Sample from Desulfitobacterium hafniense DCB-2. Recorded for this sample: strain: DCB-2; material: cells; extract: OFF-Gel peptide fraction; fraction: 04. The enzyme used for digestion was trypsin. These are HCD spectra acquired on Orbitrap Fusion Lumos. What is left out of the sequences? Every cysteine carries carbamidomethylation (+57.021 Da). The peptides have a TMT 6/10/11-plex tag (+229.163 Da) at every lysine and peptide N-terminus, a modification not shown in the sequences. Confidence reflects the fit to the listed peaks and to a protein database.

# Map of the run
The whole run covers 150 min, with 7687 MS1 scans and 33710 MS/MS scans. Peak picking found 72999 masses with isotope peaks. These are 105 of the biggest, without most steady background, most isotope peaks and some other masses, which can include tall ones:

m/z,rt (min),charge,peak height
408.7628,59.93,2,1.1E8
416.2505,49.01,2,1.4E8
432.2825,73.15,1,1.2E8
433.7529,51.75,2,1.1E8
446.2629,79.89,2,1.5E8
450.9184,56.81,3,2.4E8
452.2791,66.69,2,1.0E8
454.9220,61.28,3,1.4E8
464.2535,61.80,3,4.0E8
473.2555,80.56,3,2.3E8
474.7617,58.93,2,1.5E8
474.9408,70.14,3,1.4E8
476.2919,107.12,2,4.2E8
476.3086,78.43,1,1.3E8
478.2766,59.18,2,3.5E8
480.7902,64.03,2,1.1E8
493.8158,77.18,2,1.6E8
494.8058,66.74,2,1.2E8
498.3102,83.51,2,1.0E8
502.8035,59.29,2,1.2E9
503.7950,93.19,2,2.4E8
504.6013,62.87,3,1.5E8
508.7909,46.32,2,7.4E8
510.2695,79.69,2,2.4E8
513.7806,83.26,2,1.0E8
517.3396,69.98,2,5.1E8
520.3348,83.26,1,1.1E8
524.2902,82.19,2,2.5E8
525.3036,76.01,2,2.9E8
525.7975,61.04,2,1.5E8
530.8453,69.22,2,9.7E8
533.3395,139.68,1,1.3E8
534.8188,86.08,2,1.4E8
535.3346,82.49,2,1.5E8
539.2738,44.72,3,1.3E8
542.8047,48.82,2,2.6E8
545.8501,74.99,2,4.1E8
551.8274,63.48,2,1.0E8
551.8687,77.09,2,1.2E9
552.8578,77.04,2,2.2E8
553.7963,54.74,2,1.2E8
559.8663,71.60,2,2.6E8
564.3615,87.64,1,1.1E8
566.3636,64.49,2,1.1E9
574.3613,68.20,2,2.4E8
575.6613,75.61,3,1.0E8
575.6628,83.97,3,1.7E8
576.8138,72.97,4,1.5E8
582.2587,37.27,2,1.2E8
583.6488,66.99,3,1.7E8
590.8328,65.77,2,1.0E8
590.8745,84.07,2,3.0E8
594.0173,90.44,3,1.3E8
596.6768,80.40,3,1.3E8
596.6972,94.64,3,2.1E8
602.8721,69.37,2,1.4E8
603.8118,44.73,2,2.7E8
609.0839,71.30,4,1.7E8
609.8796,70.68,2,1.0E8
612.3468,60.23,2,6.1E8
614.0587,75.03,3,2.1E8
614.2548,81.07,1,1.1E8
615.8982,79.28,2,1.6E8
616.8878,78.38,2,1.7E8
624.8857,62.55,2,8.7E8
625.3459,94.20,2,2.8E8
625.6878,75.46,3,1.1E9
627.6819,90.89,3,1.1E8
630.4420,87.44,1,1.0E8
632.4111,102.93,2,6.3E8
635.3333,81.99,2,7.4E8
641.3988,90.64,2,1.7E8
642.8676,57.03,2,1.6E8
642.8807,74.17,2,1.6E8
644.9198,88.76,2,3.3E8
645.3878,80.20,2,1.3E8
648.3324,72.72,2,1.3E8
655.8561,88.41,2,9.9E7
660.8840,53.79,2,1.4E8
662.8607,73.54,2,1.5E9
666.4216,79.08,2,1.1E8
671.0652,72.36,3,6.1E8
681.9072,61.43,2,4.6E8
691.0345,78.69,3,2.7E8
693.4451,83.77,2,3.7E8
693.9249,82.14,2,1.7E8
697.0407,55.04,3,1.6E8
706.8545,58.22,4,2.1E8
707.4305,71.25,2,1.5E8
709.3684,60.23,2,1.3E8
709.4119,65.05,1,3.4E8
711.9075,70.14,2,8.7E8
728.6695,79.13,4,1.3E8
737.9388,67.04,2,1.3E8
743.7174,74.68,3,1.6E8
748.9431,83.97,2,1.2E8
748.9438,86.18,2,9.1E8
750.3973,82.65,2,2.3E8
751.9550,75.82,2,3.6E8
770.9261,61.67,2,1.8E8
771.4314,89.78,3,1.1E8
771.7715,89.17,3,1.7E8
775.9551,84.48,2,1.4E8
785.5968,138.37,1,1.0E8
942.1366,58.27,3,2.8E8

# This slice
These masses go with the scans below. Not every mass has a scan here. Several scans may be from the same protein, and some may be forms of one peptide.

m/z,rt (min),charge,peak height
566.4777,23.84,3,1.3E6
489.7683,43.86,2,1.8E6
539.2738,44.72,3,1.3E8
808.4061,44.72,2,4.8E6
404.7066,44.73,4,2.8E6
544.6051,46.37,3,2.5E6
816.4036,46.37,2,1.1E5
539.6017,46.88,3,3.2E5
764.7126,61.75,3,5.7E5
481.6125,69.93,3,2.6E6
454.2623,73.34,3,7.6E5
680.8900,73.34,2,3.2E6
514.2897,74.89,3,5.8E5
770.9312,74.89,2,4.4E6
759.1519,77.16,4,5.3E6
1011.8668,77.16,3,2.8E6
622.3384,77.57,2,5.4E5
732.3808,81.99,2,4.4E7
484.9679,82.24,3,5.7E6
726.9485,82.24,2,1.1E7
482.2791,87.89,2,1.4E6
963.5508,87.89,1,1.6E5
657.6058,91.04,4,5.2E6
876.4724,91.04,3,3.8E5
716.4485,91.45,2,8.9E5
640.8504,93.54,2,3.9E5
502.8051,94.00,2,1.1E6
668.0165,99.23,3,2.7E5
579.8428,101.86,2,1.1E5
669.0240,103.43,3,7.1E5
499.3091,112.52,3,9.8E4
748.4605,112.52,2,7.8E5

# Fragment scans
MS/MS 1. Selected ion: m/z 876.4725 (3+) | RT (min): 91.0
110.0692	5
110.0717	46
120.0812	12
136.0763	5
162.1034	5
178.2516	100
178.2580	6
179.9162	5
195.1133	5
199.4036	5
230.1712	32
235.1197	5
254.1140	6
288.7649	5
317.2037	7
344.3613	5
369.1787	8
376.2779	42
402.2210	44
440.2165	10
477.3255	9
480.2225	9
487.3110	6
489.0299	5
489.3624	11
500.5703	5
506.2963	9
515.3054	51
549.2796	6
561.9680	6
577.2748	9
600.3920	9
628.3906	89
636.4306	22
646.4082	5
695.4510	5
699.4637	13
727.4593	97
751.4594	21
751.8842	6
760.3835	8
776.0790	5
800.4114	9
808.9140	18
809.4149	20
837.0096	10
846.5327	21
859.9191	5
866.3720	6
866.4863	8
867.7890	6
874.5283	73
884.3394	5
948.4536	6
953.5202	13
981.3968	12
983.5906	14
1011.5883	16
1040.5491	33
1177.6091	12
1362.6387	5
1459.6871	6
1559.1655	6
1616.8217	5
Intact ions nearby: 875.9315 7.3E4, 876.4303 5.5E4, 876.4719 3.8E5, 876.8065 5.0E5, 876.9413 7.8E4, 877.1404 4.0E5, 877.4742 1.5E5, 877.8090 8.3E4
Possible peptides:
* GDIIVFHPPSSAHSSDDFIK (99%)
From: Signal peptidase I (Dhaf_2722, B8FWD6)
Fragment annotation:
110.0717	immonium H
120.0812	immonium F
195.1133	int. PP
230.1712	intact tag
235.1197	int. HP
369.1787	int. PPSS
376.2779	y1
402.2210	b2
440.2165	int. PPSSA
480.2225	int. PSSAH
487.3110	a3
489.3624	y2
506.2963	b7 2+
515.3054	b3
577.2748	int. PPSSAH
600.3920	a4
628.3906	b4
636.4306	y3
699.4637	a5
727.4593	b5
751.4594	y4
760.3835	y12 2+
808.9140	y13 2+
809.4149	y13 2+ 13C
846.5327	a6
866.4863	y5
874.5283	b6
953.5202	y6
983.5906	a7
1011.5883	b7
1040.5491	y7
1177.6091	y8
1616.8217	y13

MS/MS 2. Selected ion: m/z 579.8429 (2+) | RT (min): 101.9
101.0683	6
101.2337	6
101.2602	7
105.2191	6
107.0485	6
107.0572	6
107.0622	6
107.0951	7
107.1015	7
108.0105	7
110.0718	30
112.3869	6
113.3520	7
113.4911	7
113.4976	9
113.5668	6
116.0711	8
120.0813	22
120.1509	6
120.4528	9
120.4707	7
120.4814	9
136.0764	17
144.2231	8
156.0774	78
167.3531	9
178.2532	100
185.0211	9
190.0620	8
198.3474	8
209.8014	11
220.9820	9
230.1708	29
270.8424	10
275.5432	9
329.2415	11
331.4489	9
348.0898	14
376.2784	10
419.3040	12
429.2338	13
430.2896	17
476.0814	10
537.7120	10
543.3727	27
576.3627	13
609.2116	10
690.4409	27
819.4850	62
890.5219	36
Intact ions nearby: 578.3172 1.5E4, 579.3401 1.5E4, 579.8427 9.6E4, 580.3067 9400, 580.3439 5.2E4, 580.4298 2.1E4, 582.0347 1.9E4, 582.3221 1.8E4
Possible peptides:
* VTIFEALH (99%)
From: Glutamate synthase (NADPH), homotetrameric (Dhaf_3501, B8FQ58)
Fragment annotation:
110.0718	immonium H
120.0813	immonium F
156.0774	y1
230.1708	intact tag
329.2415	b1
430.2896	b2
543.3727	b3
690.4409	b4
819.4850	b5
890.5219	b6

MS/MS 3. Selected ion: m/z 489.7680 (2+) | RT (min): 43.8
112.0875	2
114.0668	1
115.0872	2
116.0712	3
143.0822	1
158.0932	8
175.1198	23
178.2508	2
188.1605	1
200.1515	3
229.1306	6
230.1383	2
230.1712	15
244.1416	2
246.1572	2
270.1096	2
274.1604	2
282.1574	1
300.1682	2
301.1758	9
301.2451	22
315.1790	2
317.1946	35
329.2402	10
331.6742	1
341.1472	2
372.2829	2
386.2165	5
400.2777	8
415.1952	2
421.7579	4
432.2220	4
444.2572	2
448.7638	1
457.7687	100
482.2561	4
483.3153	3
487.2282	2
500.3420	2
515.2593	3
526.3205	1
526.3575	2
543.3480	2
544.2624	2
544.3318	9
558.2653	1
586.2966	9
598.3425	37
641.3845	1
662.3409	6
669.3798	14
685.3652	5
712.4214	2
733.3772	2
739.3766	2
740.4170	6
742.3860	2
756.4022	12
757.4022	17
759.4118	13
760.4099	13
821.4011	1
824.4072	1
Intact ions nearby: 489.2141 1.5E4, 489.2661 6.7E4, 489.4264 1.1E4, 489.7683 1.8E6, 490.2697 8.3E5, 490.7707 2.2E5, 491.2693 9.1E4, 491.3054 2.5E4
Possible peptides:
* VAM(ox)DAAR (99%)
From: Glutamate synthase (NADPH), homotetrameric (Dhaf_3501, B8FQ58)
Fragment annotation:
112.0875	immonium R-NH3
158.0932	y1-NH3
175.1198	y1
229.1306	y2-NH3
230.1712	intact tag
246.1572	y2
300.1682	y3-NH3
301.2451	a1
317.1946	y3
329.2402	b1
372.2829	a2
400.2777	b2
415.1952	y4-NH3
432.2220	y4
457.7687	p-CH4SO 2+
483.3153	b3-CH4SO
515.2593	y5-CH4SO
586.2966	y6-CH4SO
598.3425	b4-CH4SO
662.3409	b4
669.3798	b5-CH4SO
733.3772	b5
740.4170	b6-CH4SO

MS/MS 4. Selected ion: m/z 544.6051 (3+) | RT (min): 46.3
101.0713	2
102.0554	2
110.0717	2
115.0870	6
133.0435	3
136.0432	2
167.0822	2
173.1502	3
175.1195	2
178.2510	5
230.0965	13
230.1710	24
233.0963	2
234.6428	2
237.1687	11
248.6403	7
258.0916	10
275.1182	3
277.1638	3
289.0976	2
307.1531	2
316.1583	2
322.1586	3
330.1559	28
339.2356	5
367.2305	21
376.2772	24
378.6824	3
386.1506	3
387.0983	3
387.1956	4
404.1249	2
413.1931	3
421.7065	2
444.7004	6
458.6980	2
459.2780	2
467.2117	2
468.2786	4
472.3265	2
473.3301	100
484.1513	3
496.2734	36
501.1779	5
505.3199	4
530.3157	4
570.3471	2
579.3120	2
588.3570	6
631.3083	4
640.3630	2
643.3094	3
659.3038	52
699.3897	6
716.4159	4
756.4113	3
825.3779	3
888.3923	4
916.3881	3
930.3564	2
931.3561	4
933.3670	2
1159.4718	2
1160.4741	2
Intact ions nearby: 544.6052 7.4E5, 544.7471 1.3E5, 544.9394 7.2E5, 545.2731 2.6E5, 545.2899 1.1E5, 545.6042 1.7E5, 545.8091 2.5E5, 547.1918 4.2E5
Possible peptides:
* HEM(diox)PCQDPK (90%)
From: Glutamate synthase (NADPH), homotetrameric (Dhaf_3501, B8FQ58)
Fragment annotation:
101.0713	immonium Q
102.0554	immonium E
110.0717	immonium H
133.0435	immonium C(cam)
230.0965	int. PC-CO
230.1710	intact tag
237.1687	y2 2+
248.6403	b2 2+
258.0916	int. PC
289.0976	int. CQ
330.1559	b3 2+
339.2356	a1
367.2305	b1
376.2772	y1
378.6824	b4 2+
386.1506	int. PCQ
404.1249	int. CQD
458.6980	b5 2+
468.2786	a2
473.3301	y2
496.2734	b2
501.1779	int. PCQD
570.3471	y3-H2O
588.3570	y3
631.3083	a3
659.3038	b3
699.3897	y4-NH3
716.4159	y4
888.3923	a5
916.3881	b5
1159.4718	b7
1160.4741	b7 13C

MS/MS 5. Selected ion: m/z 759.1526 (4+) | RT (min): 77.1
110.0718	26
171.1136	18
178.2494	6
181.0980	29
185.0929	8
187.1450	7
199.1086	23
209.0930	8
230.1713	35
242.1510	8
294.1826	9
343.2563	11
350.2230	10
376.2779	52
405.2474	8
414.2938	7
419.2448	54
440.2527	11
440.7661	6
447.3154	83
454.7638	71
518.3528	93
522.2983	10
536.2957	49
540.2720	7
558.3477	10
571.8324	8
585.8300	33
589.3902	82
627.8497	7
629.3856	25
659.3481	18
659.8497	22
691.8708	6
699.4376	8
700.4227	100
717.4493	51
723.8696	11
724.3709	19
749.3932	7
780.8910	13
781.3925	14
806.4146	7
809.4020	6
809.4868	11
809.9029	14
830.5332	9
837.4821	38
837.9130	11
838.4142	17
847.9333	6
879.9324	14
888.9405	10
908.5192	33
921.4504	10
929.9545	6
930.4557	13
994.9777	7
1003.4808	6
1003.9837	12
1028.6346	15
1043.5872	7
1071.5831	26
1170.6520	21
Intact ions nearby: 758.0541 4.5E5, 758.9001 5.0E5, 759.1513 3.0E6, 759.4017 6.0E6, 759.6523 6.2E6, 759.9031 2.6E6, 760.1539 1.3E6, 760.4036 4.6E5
Possible peptides:
* IAGSAAHAYVM(ox)ENGGTTEPTIQAAAK (99%)
From: Urocanate reductase (Dhaf_4309, B8FUP4)
Fragment annotation:
110.0718	immonium H
171.1136	int. PT-CO
181.0980	int. PT-H2O
199.1086	int. PT
230.1713	intact tag
242.1510	int. IQ
343.2563	b1
376.2779	y1
414.2938	b2
419.2448	b7 2+
440.2527	int. PTIQ
447.3154	y2
454.7638	b8 2+
518.3528	y3
536.2957	b9 2+
558.3477	b4
585.8300	b10 2+
589.3902	y4
629.3856	b5
659.3481	b11 2+
659.8497	b11 2+ 13C
700.4227	b6
717.4493	y5
723.8696	b12 2+
724.3709	b12 2+ 13C
780.8910	b13 2+
781.3925	b13 2+ 13C
809.4020	b14 2+
809.4868	a7
830.5332	y6
837.4821	b7
837.9130	b15 2+
838.4142	b15 2+ 13C
879.9324	b16-NH3 2+
908.5192	b8
929.9545	b17-H2O 2+
930.4557	b17-NH3 2+
994.9777	b18-NH3 2+
1003.4808	b18 2+
1003.9837	b18 2+ 13C
1028.6346	y8
1043.5872	a9
1071.5831	b9
1170.6520	b10

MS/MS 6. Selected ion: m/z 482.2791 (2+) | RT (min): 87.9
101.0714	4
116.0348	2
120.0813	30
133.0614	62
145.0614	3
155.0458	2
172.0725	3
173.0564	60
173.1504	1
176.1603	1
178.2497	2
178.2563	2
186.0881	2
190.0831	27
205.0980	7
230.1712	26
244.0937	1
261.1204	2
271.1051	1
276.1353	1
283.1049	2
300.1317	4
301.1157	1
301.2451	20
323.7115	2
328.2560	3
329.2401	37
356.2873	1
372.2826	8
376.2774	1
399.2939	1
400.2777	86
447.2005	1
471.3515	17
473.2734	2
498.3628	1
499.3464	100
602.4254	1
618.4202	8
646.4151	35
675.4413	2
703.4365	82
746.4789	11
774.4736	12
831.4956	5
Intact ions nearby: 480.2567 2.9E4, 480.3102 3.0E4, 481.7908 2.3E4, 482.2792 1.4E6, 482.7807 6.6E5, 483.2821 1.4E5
Possible peptides:
* VAVFGAGN (99%)
From: Glutamate synthase (NADPH), homotetrameric (Dhaf_3501, B8FQ58)
Fragment annotation:
116.0348	y1-NH3
120.0813	immonium F
133.0614	y1
172.0725	y2-H2O
173.0564	y2-NH3
186.0881	int. GAG
190.0831	y2
205.0980	int. FG
230.1712	intact tag
244.0937	y3-NH3
261.1204	y3
276.1353	int. FGA
300.1317	y4-H2O
301.1157	y4-NH3
301.2451	a1
329.2401	b1
372.2826	a2
400.2777	b2
471.3515	a3
473.2734	p-H2O 2+
499.3464	b3
618.4202	a4
646.4151	b4
675.4413	a5
703.4365	b5
746.4789	a6
774.4736	b6
831.4956	b7

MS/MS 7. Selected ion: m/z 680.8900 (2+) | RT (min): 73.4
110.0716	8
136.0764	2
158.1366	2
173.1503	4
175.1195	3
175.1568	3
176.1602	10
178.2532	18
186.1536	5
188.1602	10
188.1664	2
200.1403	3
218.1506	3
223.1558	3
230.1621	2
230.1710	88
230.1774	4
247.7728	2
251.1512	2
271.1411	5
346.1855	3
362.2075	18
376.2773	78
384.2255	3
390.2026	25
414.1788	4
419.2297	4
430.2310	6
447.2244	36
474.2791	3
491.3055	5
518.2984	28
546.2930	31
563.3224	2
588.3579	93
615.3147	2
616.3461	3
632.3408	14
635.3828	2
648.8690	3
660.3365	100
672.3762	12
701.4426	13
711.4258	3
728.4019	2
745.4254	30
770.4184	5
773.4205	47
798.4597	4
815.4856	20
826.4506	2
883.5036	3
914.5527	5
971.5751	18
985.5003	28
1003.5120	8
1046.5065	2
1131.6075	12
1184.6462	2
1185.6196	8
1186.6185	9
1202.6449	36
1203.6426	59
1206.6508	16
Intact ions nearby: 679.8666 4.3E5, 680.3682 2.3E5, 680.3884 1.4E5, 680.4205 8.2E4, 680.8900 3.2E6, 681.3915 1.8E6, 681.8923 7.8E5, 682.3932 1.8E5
Possible peptides:
* CGVNLPDK (99%)
From: Large ribosomal subunit protein uL24 (rplX, Q250M1)
Fragment annotation:
230.1710	intact tag
271.1411	int. GVN
362.2075	a1
376.2773	y1
384.2255	int. GVNL
390.2026	b1
419.2297	a2
447.2244	b2
474.2791	y2-NH3
491.3055	y2
518.2984	a3
546.2930	b3
588.3579	y3
632.3408	a4
660.3365	b4
672.3762	p-NH3 2+
701.4426	y4
745.4254	a5
773.4205	b5
798.4597	y5-NH3
815.4856	y5
914.5527	y6
971.5751	y7
985.5003	b7

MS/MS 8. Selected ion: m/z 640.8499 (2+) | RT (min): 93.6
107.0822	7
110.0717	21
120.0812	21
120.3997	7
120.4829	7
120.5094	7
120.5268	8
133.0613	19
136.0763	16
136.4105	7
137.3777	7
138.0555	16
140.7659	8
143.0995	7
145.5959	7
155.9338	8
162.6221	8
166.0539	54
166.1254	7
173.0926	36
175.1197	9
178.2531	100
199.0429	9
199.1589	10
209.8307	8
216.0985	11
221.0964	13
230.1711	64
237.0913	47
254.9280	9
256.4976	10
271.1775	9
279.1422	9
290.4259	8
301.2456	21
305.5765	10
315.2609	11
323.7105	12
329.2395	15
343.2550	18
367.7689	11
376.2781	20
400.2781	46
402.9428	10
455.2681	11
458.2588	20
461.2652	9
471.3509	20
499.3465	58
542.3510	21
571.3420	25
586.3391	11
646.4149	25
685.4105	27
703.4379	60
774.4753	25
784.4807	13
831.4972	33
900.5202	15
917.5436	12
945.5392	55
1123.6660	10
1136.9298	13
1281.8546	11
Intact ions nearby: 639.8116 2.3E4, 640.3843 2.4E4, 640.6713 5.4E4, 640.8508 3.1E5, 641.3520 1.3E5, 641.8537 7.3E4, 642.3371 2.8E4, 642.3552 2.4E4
Compared with scan 6, the neutral mass is about 317.14 Da heavier. Shared peaks include that scan's b1, b2, b3, b4, b5, b6 and b7.
Possible peptides:
* VAVFGAGNVAM(ox) (99%)
From: Glutamate synthase (NADPH), homotetrameric (Dhaf_3501, B8FQ58)
Fragment annotation:
120.0812	immonium F
166.0539	y1
173.0926	y2-CH4SO
230.1711	intact tag
237.0913	y2
301.2456	a1
329.2395	b1
400.2781	b2
471.3509	a3
499.3465	b3
646.4149	b4
703.4379	b5
774.4753	b6
831.4972	b7
917.5436	a8
945.5392	b8

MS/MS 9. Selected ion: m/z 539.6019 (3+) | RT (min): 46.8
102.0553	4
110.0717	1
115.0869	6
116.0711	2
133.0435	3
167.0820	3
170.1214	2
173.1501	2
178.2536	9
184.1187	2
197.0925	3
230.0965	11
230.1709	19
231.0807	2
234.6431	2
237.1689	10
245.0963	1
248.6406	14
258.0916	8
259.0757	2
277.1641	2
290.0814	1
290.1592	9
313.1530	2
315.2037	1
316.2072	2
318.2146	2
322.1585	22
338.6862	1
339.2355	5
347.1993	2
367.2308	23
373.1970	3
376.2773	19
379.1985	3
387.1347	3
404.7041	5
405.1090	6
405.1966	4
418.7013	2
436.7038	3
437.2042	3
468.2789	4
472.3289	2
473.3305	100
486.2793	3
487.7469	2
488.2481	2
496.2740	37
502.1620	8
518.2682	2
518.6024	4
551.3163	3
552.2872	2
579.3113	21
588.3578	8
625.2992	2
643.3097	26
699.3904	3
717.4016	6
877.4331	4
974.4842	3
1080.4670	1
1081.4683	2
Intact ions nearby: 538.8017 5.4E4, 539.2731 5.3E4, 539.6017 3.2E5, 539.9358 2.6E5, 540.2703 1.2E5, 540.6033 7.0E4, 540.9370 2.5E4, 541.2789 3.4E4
Against scan 4, this peptide measures about 15.01 Da lighter. The peaks in common include that scan's b1, b2, b2 2+, y1, y2, y2 2+ and y3.
Possible peptides:
* HEM(ox)PCQ(deam)DPK (99%)
From: Glutamate synthase (NADPH), homotetrameric (Dhaf_3501, B8FQ58)
Fragment annotation:
102.0553	immonium E
110.0717	immonium H
133.0435	immonium C(cam)
184.1187	b1 2+
230.0965	int. PC-CO
230.1709	intact tag
237.1689	y2 2+
245.0963	int. M(ox)P
248.6406	b2 2+
258.0916	int. PC
290.0814	int. CQ(deam)
313.1530	b3-H2O 2+
322.1585	b3 2+
339.2355	a1
367.2308	b1
376.2773	y1
387.1347	int. PCQ(deam)
405.1090	int. CQ(deam)D
468.2789	a2
473.3305	y2
487.7469	y6 2+
488.2481	y6 2+ 13C
496.2740	b2
502.1620	int. PCQ(deam)D
518.2682	p-CH4SO 3+
579.3113	b3-CH4SO
588.3578	y3
625.2992	b3-H2O
643.3097	b3
699.3904	y4-H2O
717.4016	y4
877.4331	y5
974.4842	y6
1080.4670	b7-CH4SO

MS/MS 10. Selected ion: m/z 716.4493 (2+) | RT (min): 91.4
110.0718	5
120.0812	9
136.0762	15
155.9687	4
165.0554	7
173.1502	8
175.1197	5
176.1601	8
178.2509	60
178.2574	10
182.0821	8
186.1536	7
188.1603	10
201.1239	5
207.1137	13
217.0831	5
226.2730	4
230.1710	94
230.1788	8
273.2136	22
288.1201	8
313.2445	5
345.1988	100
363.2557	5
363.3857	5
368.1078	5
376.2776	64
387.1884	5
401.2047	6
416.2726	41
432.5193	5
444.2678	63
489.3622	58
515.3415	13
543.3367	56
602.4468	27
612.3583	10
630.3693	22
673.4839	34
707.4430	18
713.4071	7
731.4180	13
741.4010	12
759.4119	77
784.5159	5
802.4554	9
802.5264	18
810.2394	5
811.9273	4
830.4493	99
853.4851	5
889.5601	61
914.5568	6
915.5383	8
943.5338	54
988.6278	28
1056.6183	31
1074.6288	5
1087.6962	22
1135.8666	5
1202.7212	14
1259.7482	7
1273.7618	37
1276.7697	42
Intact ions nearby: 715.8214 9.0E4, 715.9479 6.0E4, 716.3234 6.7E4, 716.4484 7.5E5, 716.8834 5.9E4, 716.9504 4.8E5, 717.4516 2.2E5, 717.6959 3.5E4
Possible peptides:
* DVVSEAILK (99%)
From: Urocanate reductase (Dhaf_4309, B8FUP4)
Fragment annotation:
217.0831	int. SE
230.1710	intact tag
288.1201	int. SEA
345.1988	b1
376.2776	y1
387.1884	int. VSEA
401.2047	int. SEAI
416.2726	a2
444.2678	b2
489.3622	y2
515.3415	a3
543.3367	b3
602.4468	y3
612.3583	b4-H2O
630.3693	b4
673.4839	y4
707.4430	p-H2O 2+
731.4180	a5
741.4010	b5-H2O
759.4119	b5
784.5159	y5-H2O
802.4554	a6
802.5264	y5
830.4493	b6
889.5601	y6
915.5383	a7
943.5338	b7
988.6278	y7
1056.6183	b8
1087.6962	y8

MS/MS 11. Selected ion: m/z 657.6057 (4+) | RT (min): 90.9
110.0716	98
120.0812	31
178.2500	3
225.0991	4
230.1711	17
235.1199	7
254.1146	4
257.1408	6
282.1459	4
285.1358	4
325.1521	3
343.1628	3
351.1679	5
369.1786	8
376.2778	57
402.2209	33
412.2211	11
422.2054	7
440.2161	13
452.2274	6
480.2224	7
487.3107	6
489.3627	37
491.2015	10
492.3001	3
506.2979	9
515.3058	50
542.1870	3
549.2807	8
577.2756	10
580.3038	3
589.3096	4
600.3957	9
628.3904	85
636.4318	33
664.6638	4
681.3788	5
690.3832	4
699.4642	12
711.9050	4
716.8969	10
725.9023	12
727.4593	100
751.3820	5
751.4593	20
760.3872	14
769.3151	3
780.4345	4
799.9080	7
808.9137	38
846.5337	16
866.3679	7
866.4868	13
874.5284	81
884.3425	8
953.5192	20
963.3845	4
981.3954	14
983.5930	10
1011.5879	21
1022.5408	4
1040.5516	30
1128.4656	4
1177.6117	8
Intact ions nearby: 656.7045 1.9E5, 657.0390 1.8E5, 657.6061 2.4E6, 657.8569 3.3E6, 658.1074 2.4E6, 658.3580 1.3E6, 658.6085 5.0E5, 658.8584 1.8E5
Same neutral mass as scan 1, in a different charge state and at about the same time. Recurring here: that scan's y3, y4, y5, y6, y7, y8, y12 2+ and y13 2+.
Possible peptides:
* GDIIVFHPPSSAHSSDDFIK (99%)
From: Signal peptidase I (Dhaf_2722, B8FWD6)
Fragment annotation:
110.0716	immonium H
120.0812	immonium F
225.0991	int. HS
230.1711	intact tag
235.1199	int. HP
257.1408	int. FH-CO
282.1459	int. PPS
285.1358	int. FH
343.1628	int. PSSA
369.1786	int. PPSS
376.2778	y1
402.2209	b2
440.2161	int. PPSSA
480.2224	int. PSSAH
487.3107	a3
489.3627	y2
506.2979	b7 2+
515.3058	b3
577.2756	int. PPSSAH
580.3038	y8-H2O 2+
589.3096	y8 2+
600.3957	a4
628.3904	b4
636.4318	y3
664.6638	b17 3+
681.3788	b11-H2O 2+
690.3832	b11 2+
699.4642	a5
716.8969	b12-H2O 2+
725.9023	b12 2+
727.4593	b5
751.3820	b19 3+
751.4593	y4
760.3872	y12 2+
799.9080	y13-H2O 2+
808.9137	y13 2+
846.5337	a6
866.4868	y5
874.5284	b6
953.5192	y6
983.5930	a7
1011.5879	b7
1022.5408	y7-H2O
1040.5516	y7
1177.6117	y8

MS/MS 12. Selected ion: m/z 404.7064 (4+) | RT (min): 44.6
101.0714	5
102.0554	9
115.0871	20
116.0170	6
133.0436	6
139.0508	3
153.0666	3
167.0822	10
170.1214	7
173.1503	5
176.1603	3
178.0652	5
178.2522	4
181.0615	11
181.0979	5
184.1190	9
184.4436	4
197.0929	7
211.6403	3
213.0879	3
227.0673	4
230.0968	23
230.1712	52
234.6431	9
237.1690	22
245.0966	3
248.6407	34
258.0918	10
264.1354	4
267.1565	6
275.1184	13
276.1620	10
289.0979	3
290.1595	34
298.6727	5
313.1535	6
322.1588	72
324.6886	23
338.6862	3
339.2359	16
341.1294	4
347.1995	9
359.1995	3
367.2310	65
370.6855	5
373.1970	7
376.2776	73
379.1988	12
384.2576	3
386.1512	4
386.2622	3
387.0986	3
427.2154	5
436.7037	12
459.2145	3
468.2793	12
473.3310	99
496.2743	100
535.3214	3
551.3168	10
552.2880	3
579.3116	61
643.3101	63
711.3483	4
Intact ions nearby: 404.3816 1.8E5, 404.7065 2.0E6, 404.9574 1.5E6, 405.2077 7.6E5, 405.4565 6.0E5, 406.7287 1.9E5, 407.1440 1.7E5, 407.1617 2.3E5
Relative to scan 9, this peptide measures about 0.99 Da lighter. The peaks in common include scan 9's b1 2+, b2, b2 2+, b3, b3 2+, y1, y2 and y2 2+.
Possible peptides:
* HEM(ox)PCQDPK (99%)
From: Glutamate synthase (NADPH), homotetrameric (Dhaf_3501, B8FQ58)
Fragment annotation:
101.0714	immonium Q
102.0554	immonium E
133.0436	immonium C(cam)
184.1190	b1 2+
213.0879	int. DP
230.0968	int. PC-CO
230.1712	intact tag
237.1690	y2 2+
245.0966	int. M(ox)P
248.6407	b2 2+
258.0918	int. PC
289.0979	int. CQ
313.1535	b3-H2O 2+
322.1588	b3 2+
339.2359	a1
367.2310	b1
370.6855	b4 2+
376.2776	y1
386.1512	int. PCQ
468.2793	a2
473.3310	y2
496.2743	b2
579.3116	b3-CH4SO
643.3101	b3

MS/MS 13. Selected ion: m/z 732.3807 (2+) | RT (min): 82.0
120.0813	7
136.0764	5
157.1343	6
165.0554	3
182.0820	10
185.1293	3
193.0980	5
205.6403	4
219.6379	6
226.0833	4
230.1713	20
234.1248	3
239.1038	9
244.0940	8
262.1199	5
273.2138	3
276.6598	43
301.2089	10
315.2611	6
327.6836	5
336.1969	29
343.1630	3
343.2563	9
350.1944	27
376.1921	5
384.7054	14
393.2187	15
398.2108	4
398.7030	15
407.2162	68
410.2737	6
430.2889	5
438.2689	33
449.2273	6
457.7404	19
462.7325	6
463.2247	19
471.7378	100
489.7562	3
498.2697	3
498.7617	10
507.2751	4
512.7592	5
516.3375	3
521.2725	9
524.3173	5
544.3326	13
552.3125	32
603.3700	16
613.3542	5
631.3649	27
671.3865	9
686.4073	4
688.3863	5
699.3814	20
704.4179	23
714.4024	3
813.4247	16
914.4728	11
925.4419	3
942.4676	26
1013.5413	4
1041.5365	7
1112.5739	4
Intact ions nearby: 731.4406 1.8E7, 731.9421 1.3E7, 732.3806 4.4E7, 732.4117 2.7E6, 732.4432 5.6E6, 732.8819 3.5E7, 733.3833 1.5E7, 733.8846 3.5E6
Possible peptides:
* AHNFNEVALGY (99%)
From: Glutamate synthase (NADPH), homotetrameric (Dhaf_3501, B8FQ58)
Fragment annotation:
120.0813	immonium F
136.0764	immonium Y
157.1343	int. AL-CO
182.0820	y1
185.1293	int. AL
226.0833	int. NE-H2O
230.1713	intact tag
234.1248	int. NF-CO
239.1038	y2
244.0940	int. NE
262.1199	int. NF
273.2138	a1
301.2089	b1
343.1630	int. NEV
398.2108	b5-H2O 2+
398.7030	b5-NH3 2+
407.2162	b5 2+
410.2737	a2
438.2689	b2
462.7325	b6-H2O 2+
463.2247	b6-NH3 2+
471.7378	b6 2+
512.7592	b7-NH3 2+
521.2725	b7 2+
524.3173	a3
552.3125	b3
671.3865	a4
699.3814	b4
813.4247	b5
914.4728	a6
925.4419	b6-NH3
942.4676	b6
1013.5413	a7
1041.5365	b7
1112.5739	b8

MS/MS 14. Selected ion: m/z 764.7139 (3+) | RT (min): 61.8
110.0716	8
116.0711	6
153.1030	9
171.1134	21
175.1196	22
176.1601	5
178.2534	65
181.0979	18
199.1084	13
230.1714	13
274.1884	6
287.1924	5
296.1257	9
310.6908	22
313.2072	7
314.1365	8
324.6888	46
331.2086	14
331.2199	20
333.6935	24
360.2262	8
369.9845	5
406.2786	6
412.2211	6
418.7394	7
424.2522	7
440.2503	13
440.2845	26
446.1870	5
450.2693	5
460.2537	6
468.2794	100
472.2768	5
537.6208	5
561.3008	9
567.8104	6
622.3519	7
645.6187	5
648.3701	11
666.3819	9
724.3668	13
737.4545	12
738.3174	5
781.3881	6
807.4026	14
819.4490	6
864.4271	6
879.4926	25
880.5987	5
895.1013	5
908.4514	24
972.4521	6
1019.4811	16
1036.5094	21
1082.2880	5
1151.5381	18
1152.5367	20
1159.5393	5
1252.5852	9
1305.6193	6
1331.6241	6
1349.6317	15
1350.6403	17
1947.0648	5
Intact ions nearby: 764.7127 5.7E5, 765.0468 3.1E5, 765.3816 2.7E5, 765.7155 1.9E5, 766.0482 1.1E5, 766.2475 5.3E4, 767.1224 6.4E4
Possible peptides:
* THPTVNPTDQTM(ox)YTEGVR (98%)
From: Urocanate reductase (Dhaf_4309, B8FUP4)
Fragment annotation:
110.0716	immonium H
171.1134	int. PT-CO
175.1196	y1
181.0979	int. PT-H2O
199.1084	int. PT
230.1714	intact tag
274.1884	y2
296.1257	int. PTD-H2O
314.1365	int. PTD
324.6888	b4-H2O 2+
331.2086	y3
331.2199	b1
333.6935	b4 2+
412.2211	int. PTVN
440.2503	b6 2+
440.2845	a2
446.1870	int. TDQT
450.2693	b2-H2O
460.2537	y4
468.2794	b2
561.3008	y5
648.3701	b4-H2O
666.3819	b4
724.3668	y6
807.4026	y7-CH4SO
879.4926	b6
908.4514	y8-CH4SO
972.4521	y8
1036.5094	y9-CH4SO
1151.5381	y10-CH4SO
1152.5367	y10-CH4SO 13C
1252.5852	y11-CH4SO
1349.6317	y12-CH4SO
1350.6403	y12-CH4SO 13C

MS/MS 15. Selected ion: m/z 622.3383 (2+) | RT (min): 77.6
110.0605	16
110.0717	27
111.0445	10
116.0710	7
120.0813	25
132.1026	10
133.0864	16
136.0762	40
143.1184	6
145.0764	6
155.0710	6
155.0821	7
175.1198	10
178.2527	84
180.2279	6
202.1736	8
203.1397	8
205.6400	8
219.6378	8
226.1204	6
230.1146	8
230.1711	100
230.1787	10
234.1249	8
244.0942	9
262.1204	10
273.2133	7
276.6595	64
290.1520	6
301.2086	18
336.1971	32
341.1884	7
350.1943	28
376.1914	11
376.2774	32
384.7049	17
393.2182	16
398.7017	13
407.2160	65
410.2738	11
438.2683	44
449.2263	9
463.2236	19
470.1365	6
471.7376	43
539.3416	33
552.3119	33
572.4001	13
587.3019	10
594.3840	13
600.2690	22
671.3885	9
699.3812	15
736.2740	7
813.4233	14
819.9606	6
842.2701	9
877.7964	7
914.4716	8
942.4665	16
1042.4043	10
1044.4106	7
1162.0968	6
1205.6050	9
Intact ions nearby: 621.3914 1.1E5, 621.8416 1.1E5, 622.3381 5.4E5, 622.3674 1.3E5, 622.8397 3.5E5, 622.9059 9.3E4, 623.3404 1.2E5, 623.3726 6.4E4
Against scan 13, this peptide measures about 220.08 Da lighter. The peaks in common include scan 13's b1, b2, b3, b4, b5, b5 2+, b6 and b6 2+.
Possible peptides:
* AHNFNEVAL (99%)
From: Glutamate synthase (NADPH), homotetrameric (Dhaf_3501, B8FQ58)
Fragment annotation:
110.0717	immonium H
120.0813	immonium F
132.1026	y1
203.1397	y2
230.1711	intact tag
273.2133	a1
301.2086	b1
341.1884	b4-H2O 2+
350.1943	b4 2+
398.7017	b5-NH3 2+
407.2160	b5 2+
410.2738	a2
438.2683	b2
463.2236	b6-NH3 2+
471.7376	b6 2+
552.3119	b3
671.3885	a4
699.3812	b4
813.4233	b5
914.4716	a6
942.4665	b6

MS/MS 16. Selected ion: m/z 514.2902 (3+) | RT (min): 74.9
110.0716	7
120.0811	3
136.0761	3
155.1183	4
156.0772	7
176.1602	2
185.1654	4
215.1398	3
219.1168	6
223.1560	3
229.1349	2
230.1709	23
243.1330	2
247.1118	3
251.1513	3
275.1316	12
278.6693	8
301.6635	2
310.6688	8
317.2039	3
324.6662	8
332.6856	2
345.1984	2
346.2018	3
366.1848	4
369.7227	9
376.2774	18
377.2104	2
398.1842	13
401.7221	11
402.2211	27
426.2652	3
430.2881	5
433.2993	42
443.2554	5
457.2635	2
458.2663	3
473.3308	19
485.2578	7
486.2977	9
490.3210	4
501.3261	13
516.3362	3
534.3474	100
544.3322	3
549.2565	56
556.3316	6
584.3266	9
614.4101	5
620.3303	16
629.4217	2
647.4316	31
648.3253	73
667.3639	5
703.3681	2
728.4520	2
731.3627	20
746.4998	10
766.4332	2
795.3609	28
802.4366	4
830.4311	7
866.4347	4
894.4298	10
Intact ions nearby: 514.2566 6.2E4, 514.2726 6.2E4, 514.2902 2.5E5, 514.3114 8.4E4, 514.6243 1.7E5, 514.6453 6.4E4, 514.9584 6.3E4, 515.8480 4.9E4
Possible peptides:
* GDM(ox)VM(ox)VITGK (99%)
From: Large ribosomal subunit protein uL24 (rplX, Q250M1)
Fragment annotation:
215.1398	int. IT
219.1168	int. M(ox)V-CO
230.1709	intact tag
247.1118	int. M(ox)V
376.2774	y1
402.2211	b2
433.2993	y2
485.2578	b3-CH4SO
516.3362	y3-H2O
534.3474	y3
549.2565	b3
584.3266	b4-CH4SO
620.3303	a4
629.4217	y4-H2O
647.4316	y4
648.3253	b4
731.3627	b5-CH4SO
746.4998	y5
795.3609	b5
830.4311	b6-CH4SO
866.4347	a6
894.4298	b6

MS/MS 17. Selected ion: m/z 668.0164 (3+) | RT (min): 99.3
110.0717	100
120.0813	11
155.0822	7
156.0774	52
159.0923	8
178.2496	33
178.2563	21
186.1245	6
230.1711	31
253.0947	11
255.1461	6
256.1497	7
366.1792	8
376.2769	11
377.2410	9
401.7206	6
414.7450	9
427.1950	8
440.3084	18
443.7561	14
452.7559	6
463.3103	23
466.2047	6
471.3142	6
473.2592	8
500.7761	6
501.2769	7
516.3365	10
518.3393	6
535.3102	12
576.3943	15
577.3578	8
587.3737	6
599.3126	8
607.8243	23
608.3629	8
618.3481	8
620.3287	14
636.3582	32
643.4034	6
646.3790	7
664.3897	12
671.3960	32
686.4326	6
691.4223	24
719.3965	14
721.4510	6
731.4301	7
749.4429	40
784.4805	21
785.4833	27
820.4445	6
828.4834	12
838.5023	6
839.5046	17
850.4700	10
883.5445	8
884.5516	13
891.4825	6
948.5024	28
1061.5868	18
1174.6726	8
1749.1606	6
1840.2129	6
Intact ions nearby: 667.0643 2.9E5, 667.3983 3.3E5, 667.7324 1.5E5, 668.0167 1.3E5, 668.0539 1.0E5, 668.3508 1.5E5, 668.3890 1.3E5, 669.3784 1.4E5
Possible peptides:
* FASTLHNVDIFTGDVH (99%)
From: Prokaryotic membrane lipoprotein lipid attachment site profile (Dhaf_1643, B8FPG4)
Fragment annotation:
110.0717	immonium H
120.0813	immonium F
156.0774	y1
230.1711	intact tag
255.1461	y2
377.2410	b1
427.1950	y4
443.7561	b6 2+
466.2047	int. HNVD
500.7761	b7 2+
501.2769	b7 2+ 13C
535.3102	b3
599.3126	b9-NH3 2+
607.8243	b9 2+
608.3629	a4
618.3481	b4-H2O
636.3582	b4
721.4510	a5
731.4301	b5-H2O
749.4429	b5

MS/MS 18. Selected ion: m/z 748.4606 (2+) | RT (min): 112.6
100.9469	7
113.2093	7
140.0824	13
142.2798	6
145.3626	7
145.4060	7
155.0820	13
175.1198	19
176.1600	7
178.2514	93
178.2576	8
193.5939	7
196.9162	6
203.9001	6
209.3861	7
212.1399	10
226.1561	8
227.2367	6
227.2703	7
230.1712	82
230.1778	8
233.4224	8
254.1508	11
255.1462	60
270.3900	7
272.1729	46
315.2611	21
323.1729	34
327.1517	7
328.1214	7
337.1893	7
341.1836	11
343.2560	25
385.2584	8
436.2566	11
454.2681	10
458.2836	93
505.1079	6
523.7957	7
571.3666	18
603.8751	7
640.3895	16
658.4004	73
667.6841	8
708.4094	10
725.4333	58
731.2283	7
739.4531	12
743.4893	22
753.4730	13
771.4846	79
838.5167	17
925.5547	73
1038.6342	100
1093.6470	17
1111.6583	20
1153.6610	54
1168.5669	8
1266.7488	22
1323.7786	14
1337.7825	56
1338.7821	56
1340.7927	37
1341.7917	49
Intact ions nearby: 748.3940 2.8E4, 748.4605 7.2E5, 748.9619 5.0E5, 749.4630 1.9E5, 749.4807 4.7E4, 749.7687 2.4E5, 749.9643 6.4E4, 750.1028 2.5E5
Possible peptides:
* LDISLPGVSLPR (99%)
From: Phenylalanine--tRNA ligase alpha subunit (pheS, B8G0L8)
Fragment annotation:
155.0820	int. PG
175.1198	y1
230.1712	intact tag
254.1508	int. PGV
255.1462	y2-NH3
272.1729	y2
315.2611	a1
341.1836	int. PGVS
343.2560	b1
385.2584	y3
454.2681	int. PGVSL
458.2836	b2
571.3666	b3
640.3895	b4-H2O
658.4004	b4
708.4094	y7-NH3
725.4333	y7
739.4531	p-H2O 2+
743.4893	a5
753.4730	b5-H2O
771.4846	b5
838.5167	y8
925.5547	b7
1038.6342	y10
1093.6470	b9-H2O
1111.6583	b9
1153.6610	y11

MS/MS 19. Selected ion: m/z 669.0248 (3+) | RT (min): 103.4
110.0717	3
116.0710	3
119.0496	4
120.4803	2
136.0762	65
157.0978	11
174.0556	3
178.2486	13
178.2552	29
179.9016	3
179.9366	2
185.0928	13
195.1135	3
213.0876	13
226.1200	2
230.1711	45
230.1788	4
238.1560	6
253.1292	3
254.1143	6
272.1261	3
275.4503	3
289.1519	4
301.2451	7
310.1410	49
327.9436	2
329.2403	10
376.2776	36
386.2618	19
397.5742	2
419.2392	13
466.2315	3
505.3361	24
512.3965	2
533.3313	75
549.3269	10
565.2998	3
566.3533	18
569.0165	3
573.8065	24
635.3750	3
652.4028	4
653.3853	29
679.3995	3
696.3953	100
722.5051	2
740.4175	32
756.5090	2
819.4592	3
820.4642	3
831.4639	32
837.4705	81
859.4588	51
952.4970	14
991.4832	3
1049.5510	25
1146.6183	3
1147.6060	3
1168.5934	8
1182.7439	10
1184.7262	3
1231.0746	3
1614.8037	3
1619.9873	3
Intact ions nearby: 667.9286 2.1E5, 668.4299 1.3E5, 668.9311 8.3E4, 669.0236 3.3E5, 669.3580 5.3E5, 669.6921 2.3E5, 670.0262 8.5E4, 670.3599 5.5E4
Possible peptides: none found

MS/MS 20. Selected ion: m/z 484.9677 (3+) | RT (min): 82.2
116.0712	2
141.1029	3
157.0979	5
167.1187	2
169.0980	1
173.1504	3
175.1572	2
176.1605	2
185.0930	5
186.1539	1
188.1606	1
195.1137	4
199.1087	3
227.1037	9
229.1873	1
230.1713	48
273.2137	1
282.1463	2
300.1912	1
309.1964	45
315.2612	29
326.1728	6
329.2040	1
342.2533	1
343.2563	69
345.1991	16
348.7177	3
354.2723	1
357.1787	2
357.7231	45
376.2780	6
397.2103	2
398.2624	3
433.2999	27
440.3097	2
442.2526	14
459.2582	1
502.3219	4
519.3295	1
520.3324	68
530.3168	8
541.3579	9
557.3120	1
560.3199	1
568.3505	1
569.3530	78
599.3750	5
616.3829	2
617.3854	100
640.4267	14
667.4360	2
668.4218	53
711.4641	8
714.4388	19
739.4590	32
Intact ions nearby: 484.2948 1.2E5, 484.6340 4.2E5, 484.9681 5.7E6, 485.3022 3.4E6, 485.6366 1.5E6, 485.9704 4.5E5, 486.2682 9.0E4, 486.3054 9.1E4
Possible peptides:
* IPEVAPPSGK (99%)
From: Glutamate synthase (NADPH), homotetrameric (Dhaf_3501, B8FQ58)
Fragment annotation:
141.1029	int. AP-CO
157.0979	int. PS-CO
167.1187	int. PP-CO
169.0980	int. AP
185.0930	int. PS
195.1137	int. PP
199.1087	int. PE-CO
227.1037	int. PE
230.1713	intact tag
282.1463	int. PPS
300.1912	y4-H2O 2+
309.1964	y4 2+
315.2612	a1
326.1728	int. PEV
343.2563	b1
348.7177	y5-H2O 2+
357.7231	y5 2+
376.2780	y1
397.2103	int. PEVA
433.2999	y2
440.3097	b2
502.3219	y3-H2O
520.3324	y3
541.3579	a3
569.3530	b3
599.3750	y4-H2O
617.3854	y4
640.4267	a4
668.4218	b4
711.4641	a5
714.4388	y5
739.4590	b5

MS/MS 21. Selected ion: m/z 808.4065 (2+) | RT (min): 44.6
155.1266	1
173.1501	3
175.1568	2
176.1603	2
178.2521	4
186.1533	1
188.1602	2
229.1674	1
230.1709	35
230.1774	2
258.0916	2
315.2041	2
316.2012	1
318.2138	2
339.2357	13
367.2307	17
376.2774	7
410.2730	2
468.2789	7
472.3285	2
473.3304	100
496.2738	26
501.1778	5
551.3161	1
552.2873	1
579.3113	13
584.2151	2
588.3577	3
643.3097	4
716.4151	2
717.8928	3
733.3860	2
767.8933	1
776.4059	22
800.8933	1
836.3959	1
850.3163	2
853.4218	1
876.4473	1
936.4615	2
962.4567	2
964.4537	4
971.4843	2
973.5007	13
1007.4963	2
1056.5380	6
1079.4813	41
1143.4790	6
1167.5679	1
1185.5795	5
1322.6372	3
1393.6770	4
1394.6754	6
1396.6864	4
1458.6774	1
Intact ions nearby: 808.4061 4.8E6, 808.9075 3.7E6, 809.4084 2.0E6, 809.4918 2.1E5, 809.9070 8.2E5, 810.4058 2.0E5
The same neutral mass as scan 12, in a different charge state and at about the same time. Recurring here: that scan's b1, b2, b3, y1 and y2.
Possible peptides:
* HEM(ox)PCQDPK (99%)
From: Glutamate synthase (NADPH), homotetrameric (Dhaf_3501, B8FQ58)
Fragment annotation:
230.1709	intact tag
258.0916	int. PC
339.2357	a1
367.2307	b1
376.2774	y1
468.2789	a2
473.3304	y2
496.2738	b2
501.1778	int. PCQD
579.3113	b3-CH4SO
588.3577	y3
643.3097	b3
716.4151	y4
776.4059	p-CH4SO 2+
836.3959	b5-CH4SO
876.4473	y5
964.4537	b6-CH4SO
973.5007	y6
1056.5380	y7-CH4SO
1079.4813	b7-CH4SO
1143.4790	b7
1185.5795	y8-CH4SO

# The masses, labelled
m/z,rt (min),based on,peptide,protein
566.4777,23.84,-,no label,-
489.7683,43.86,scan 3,VAM(ox)DAAR,"Glutamate synthase (NADPH), homotetrameric (B8FQ58)"
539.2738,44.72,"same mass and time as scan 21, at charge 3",HEM(ox)PCQDPK,"Glutamate synthase (NADPH), homotetrameric (B8FQ58)"
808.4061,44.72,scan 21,HEM(ox)PCQDPK,"Glutamate synthase (NADPH), homotetrameric (B8FQ58)"
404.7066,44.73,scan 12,HEM(ox)PCQDPK,"Glutamate synthase (NADPH), homotetrameric (B8FQ58)"
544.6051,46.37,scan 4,HEM(diox)PCQDPK,"Glutamate synthase (NADPH), homotetrameric (B8FQ58)"
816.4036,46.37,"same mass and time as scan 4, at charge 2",HEM(diox)PCQDPK,"Glutamate synthase (NADPH), homotetrameric (B8FQ58)"
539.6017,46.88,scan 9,HEM(ox)PCQ(deam)DPK,"Glutamate synthase (NADPH), homotetrameric (B8FQ58)"
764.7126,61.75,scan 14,THPTVNPTDQTM(ox)YTEGVR,Urocanate reductase (B8FUP4)
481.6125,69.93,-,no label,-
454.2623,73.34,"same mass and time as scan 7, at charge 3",CGVNLPDK,rplX
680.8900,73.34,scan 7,CGVNLPDK,rplX
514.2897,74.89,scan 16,GDM(ox)VM(ox)VITGK,rplX
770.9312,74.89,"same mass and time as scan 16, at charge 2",GDM(ox)VM(ox)VITGK,rplX
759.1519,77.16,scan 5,IAGSAAHAYVM(ox)ENGGTTEPTIQAAAK,Urocanate reductase (B8FUP4)
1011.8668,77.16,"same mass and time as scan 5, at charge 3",IAGSAAHAYVM(ox)ENGGTTEPTIQAAAK,Urocanate reductase (B8FUP4)
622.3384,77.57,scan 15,AHNFNEVAL,"Glutamate synthase (NADPH), homotetrameric (B8FQ58)"
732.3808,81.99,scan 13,AHNFNEVALGY,"Glutamate synthase (NADPH), homotetrameric (B8FQ58)"
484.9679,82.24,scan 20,IPEVAPPSGK,"Glutamate synthase (NADPH), homotetrameric (B8FQ58)"
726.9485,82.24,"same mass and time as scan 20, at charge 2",IPEVAPPSGK,"Glutamate synthase (NADPH), homotetrameric (B8FQ58)"
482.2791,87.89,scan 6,VAVFGAGN,"Glutamate synthase (NADPH), homotetrameric (B8FQ58)"
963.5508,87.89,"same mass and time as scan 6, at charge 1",VAVFGAGN,"Glutamate synthase (NADPH), homotetrameric (B8FQ58)"
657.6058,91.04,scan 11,GDIIVFHPPSSAHSSDDFIK,Signal peptidase I (B8FWD6)
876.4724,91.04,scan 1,GDIIVFHPPSSAHSSDDFIK,Signal peptidase I (B8FWD6)
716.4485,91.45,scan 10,DVVSEAILK,Urocanate reductase (B8FUP4)
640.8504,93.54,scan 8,VAVFGAGNVAM(ox),"Glutamate synthase (NADPH), homotetrameric (B8FQ58)"
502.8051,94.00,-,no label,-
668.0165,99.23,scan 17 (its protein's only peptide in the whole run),FASTLHNVDIFTGDVH,Prokaryotic membrane lipoprotein lipid attachment site profile (B8FPG4) (rests on one peptide)
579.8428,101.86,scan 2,VTIFEALH,"Glutamate synthase (NADPH), homotetrameric (B8FQ58)"
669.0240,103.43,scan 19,no label,-
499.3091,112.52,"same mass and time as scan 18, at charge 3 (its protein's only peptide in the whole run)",LDISLPGVSLPR,pheS (rests on one peptide)
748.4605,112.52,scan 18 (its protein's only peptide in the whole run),LDISLPGVSLPR,pheS (rests on one peptide)

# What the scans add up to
- Scans 2, 3, 4, 6, 8, 9, 12, 13, 15, 20 and 21: 8 peptides of Glutamate synthase (NADPH), homotetrameric (Dhaf_3501, B8FQ58). These scans cover residues 8-16, 19-29, 131-140, 165-172 and 282-296 of its 463 residues.
- Scans 5, 10 and 14: 3 peptides of Urocanate reductase (Dhaf_4309, B8FUP4). These scans cover residues 280-297, 319-327 and 475-500 of its 598 residues.
- Scans 7 and 16: 2 peptides of Large ribosomal subunit protein uL24 (rplX, Q250M1). These scans cover residues 13-22 and 104-111 of its 112 residues.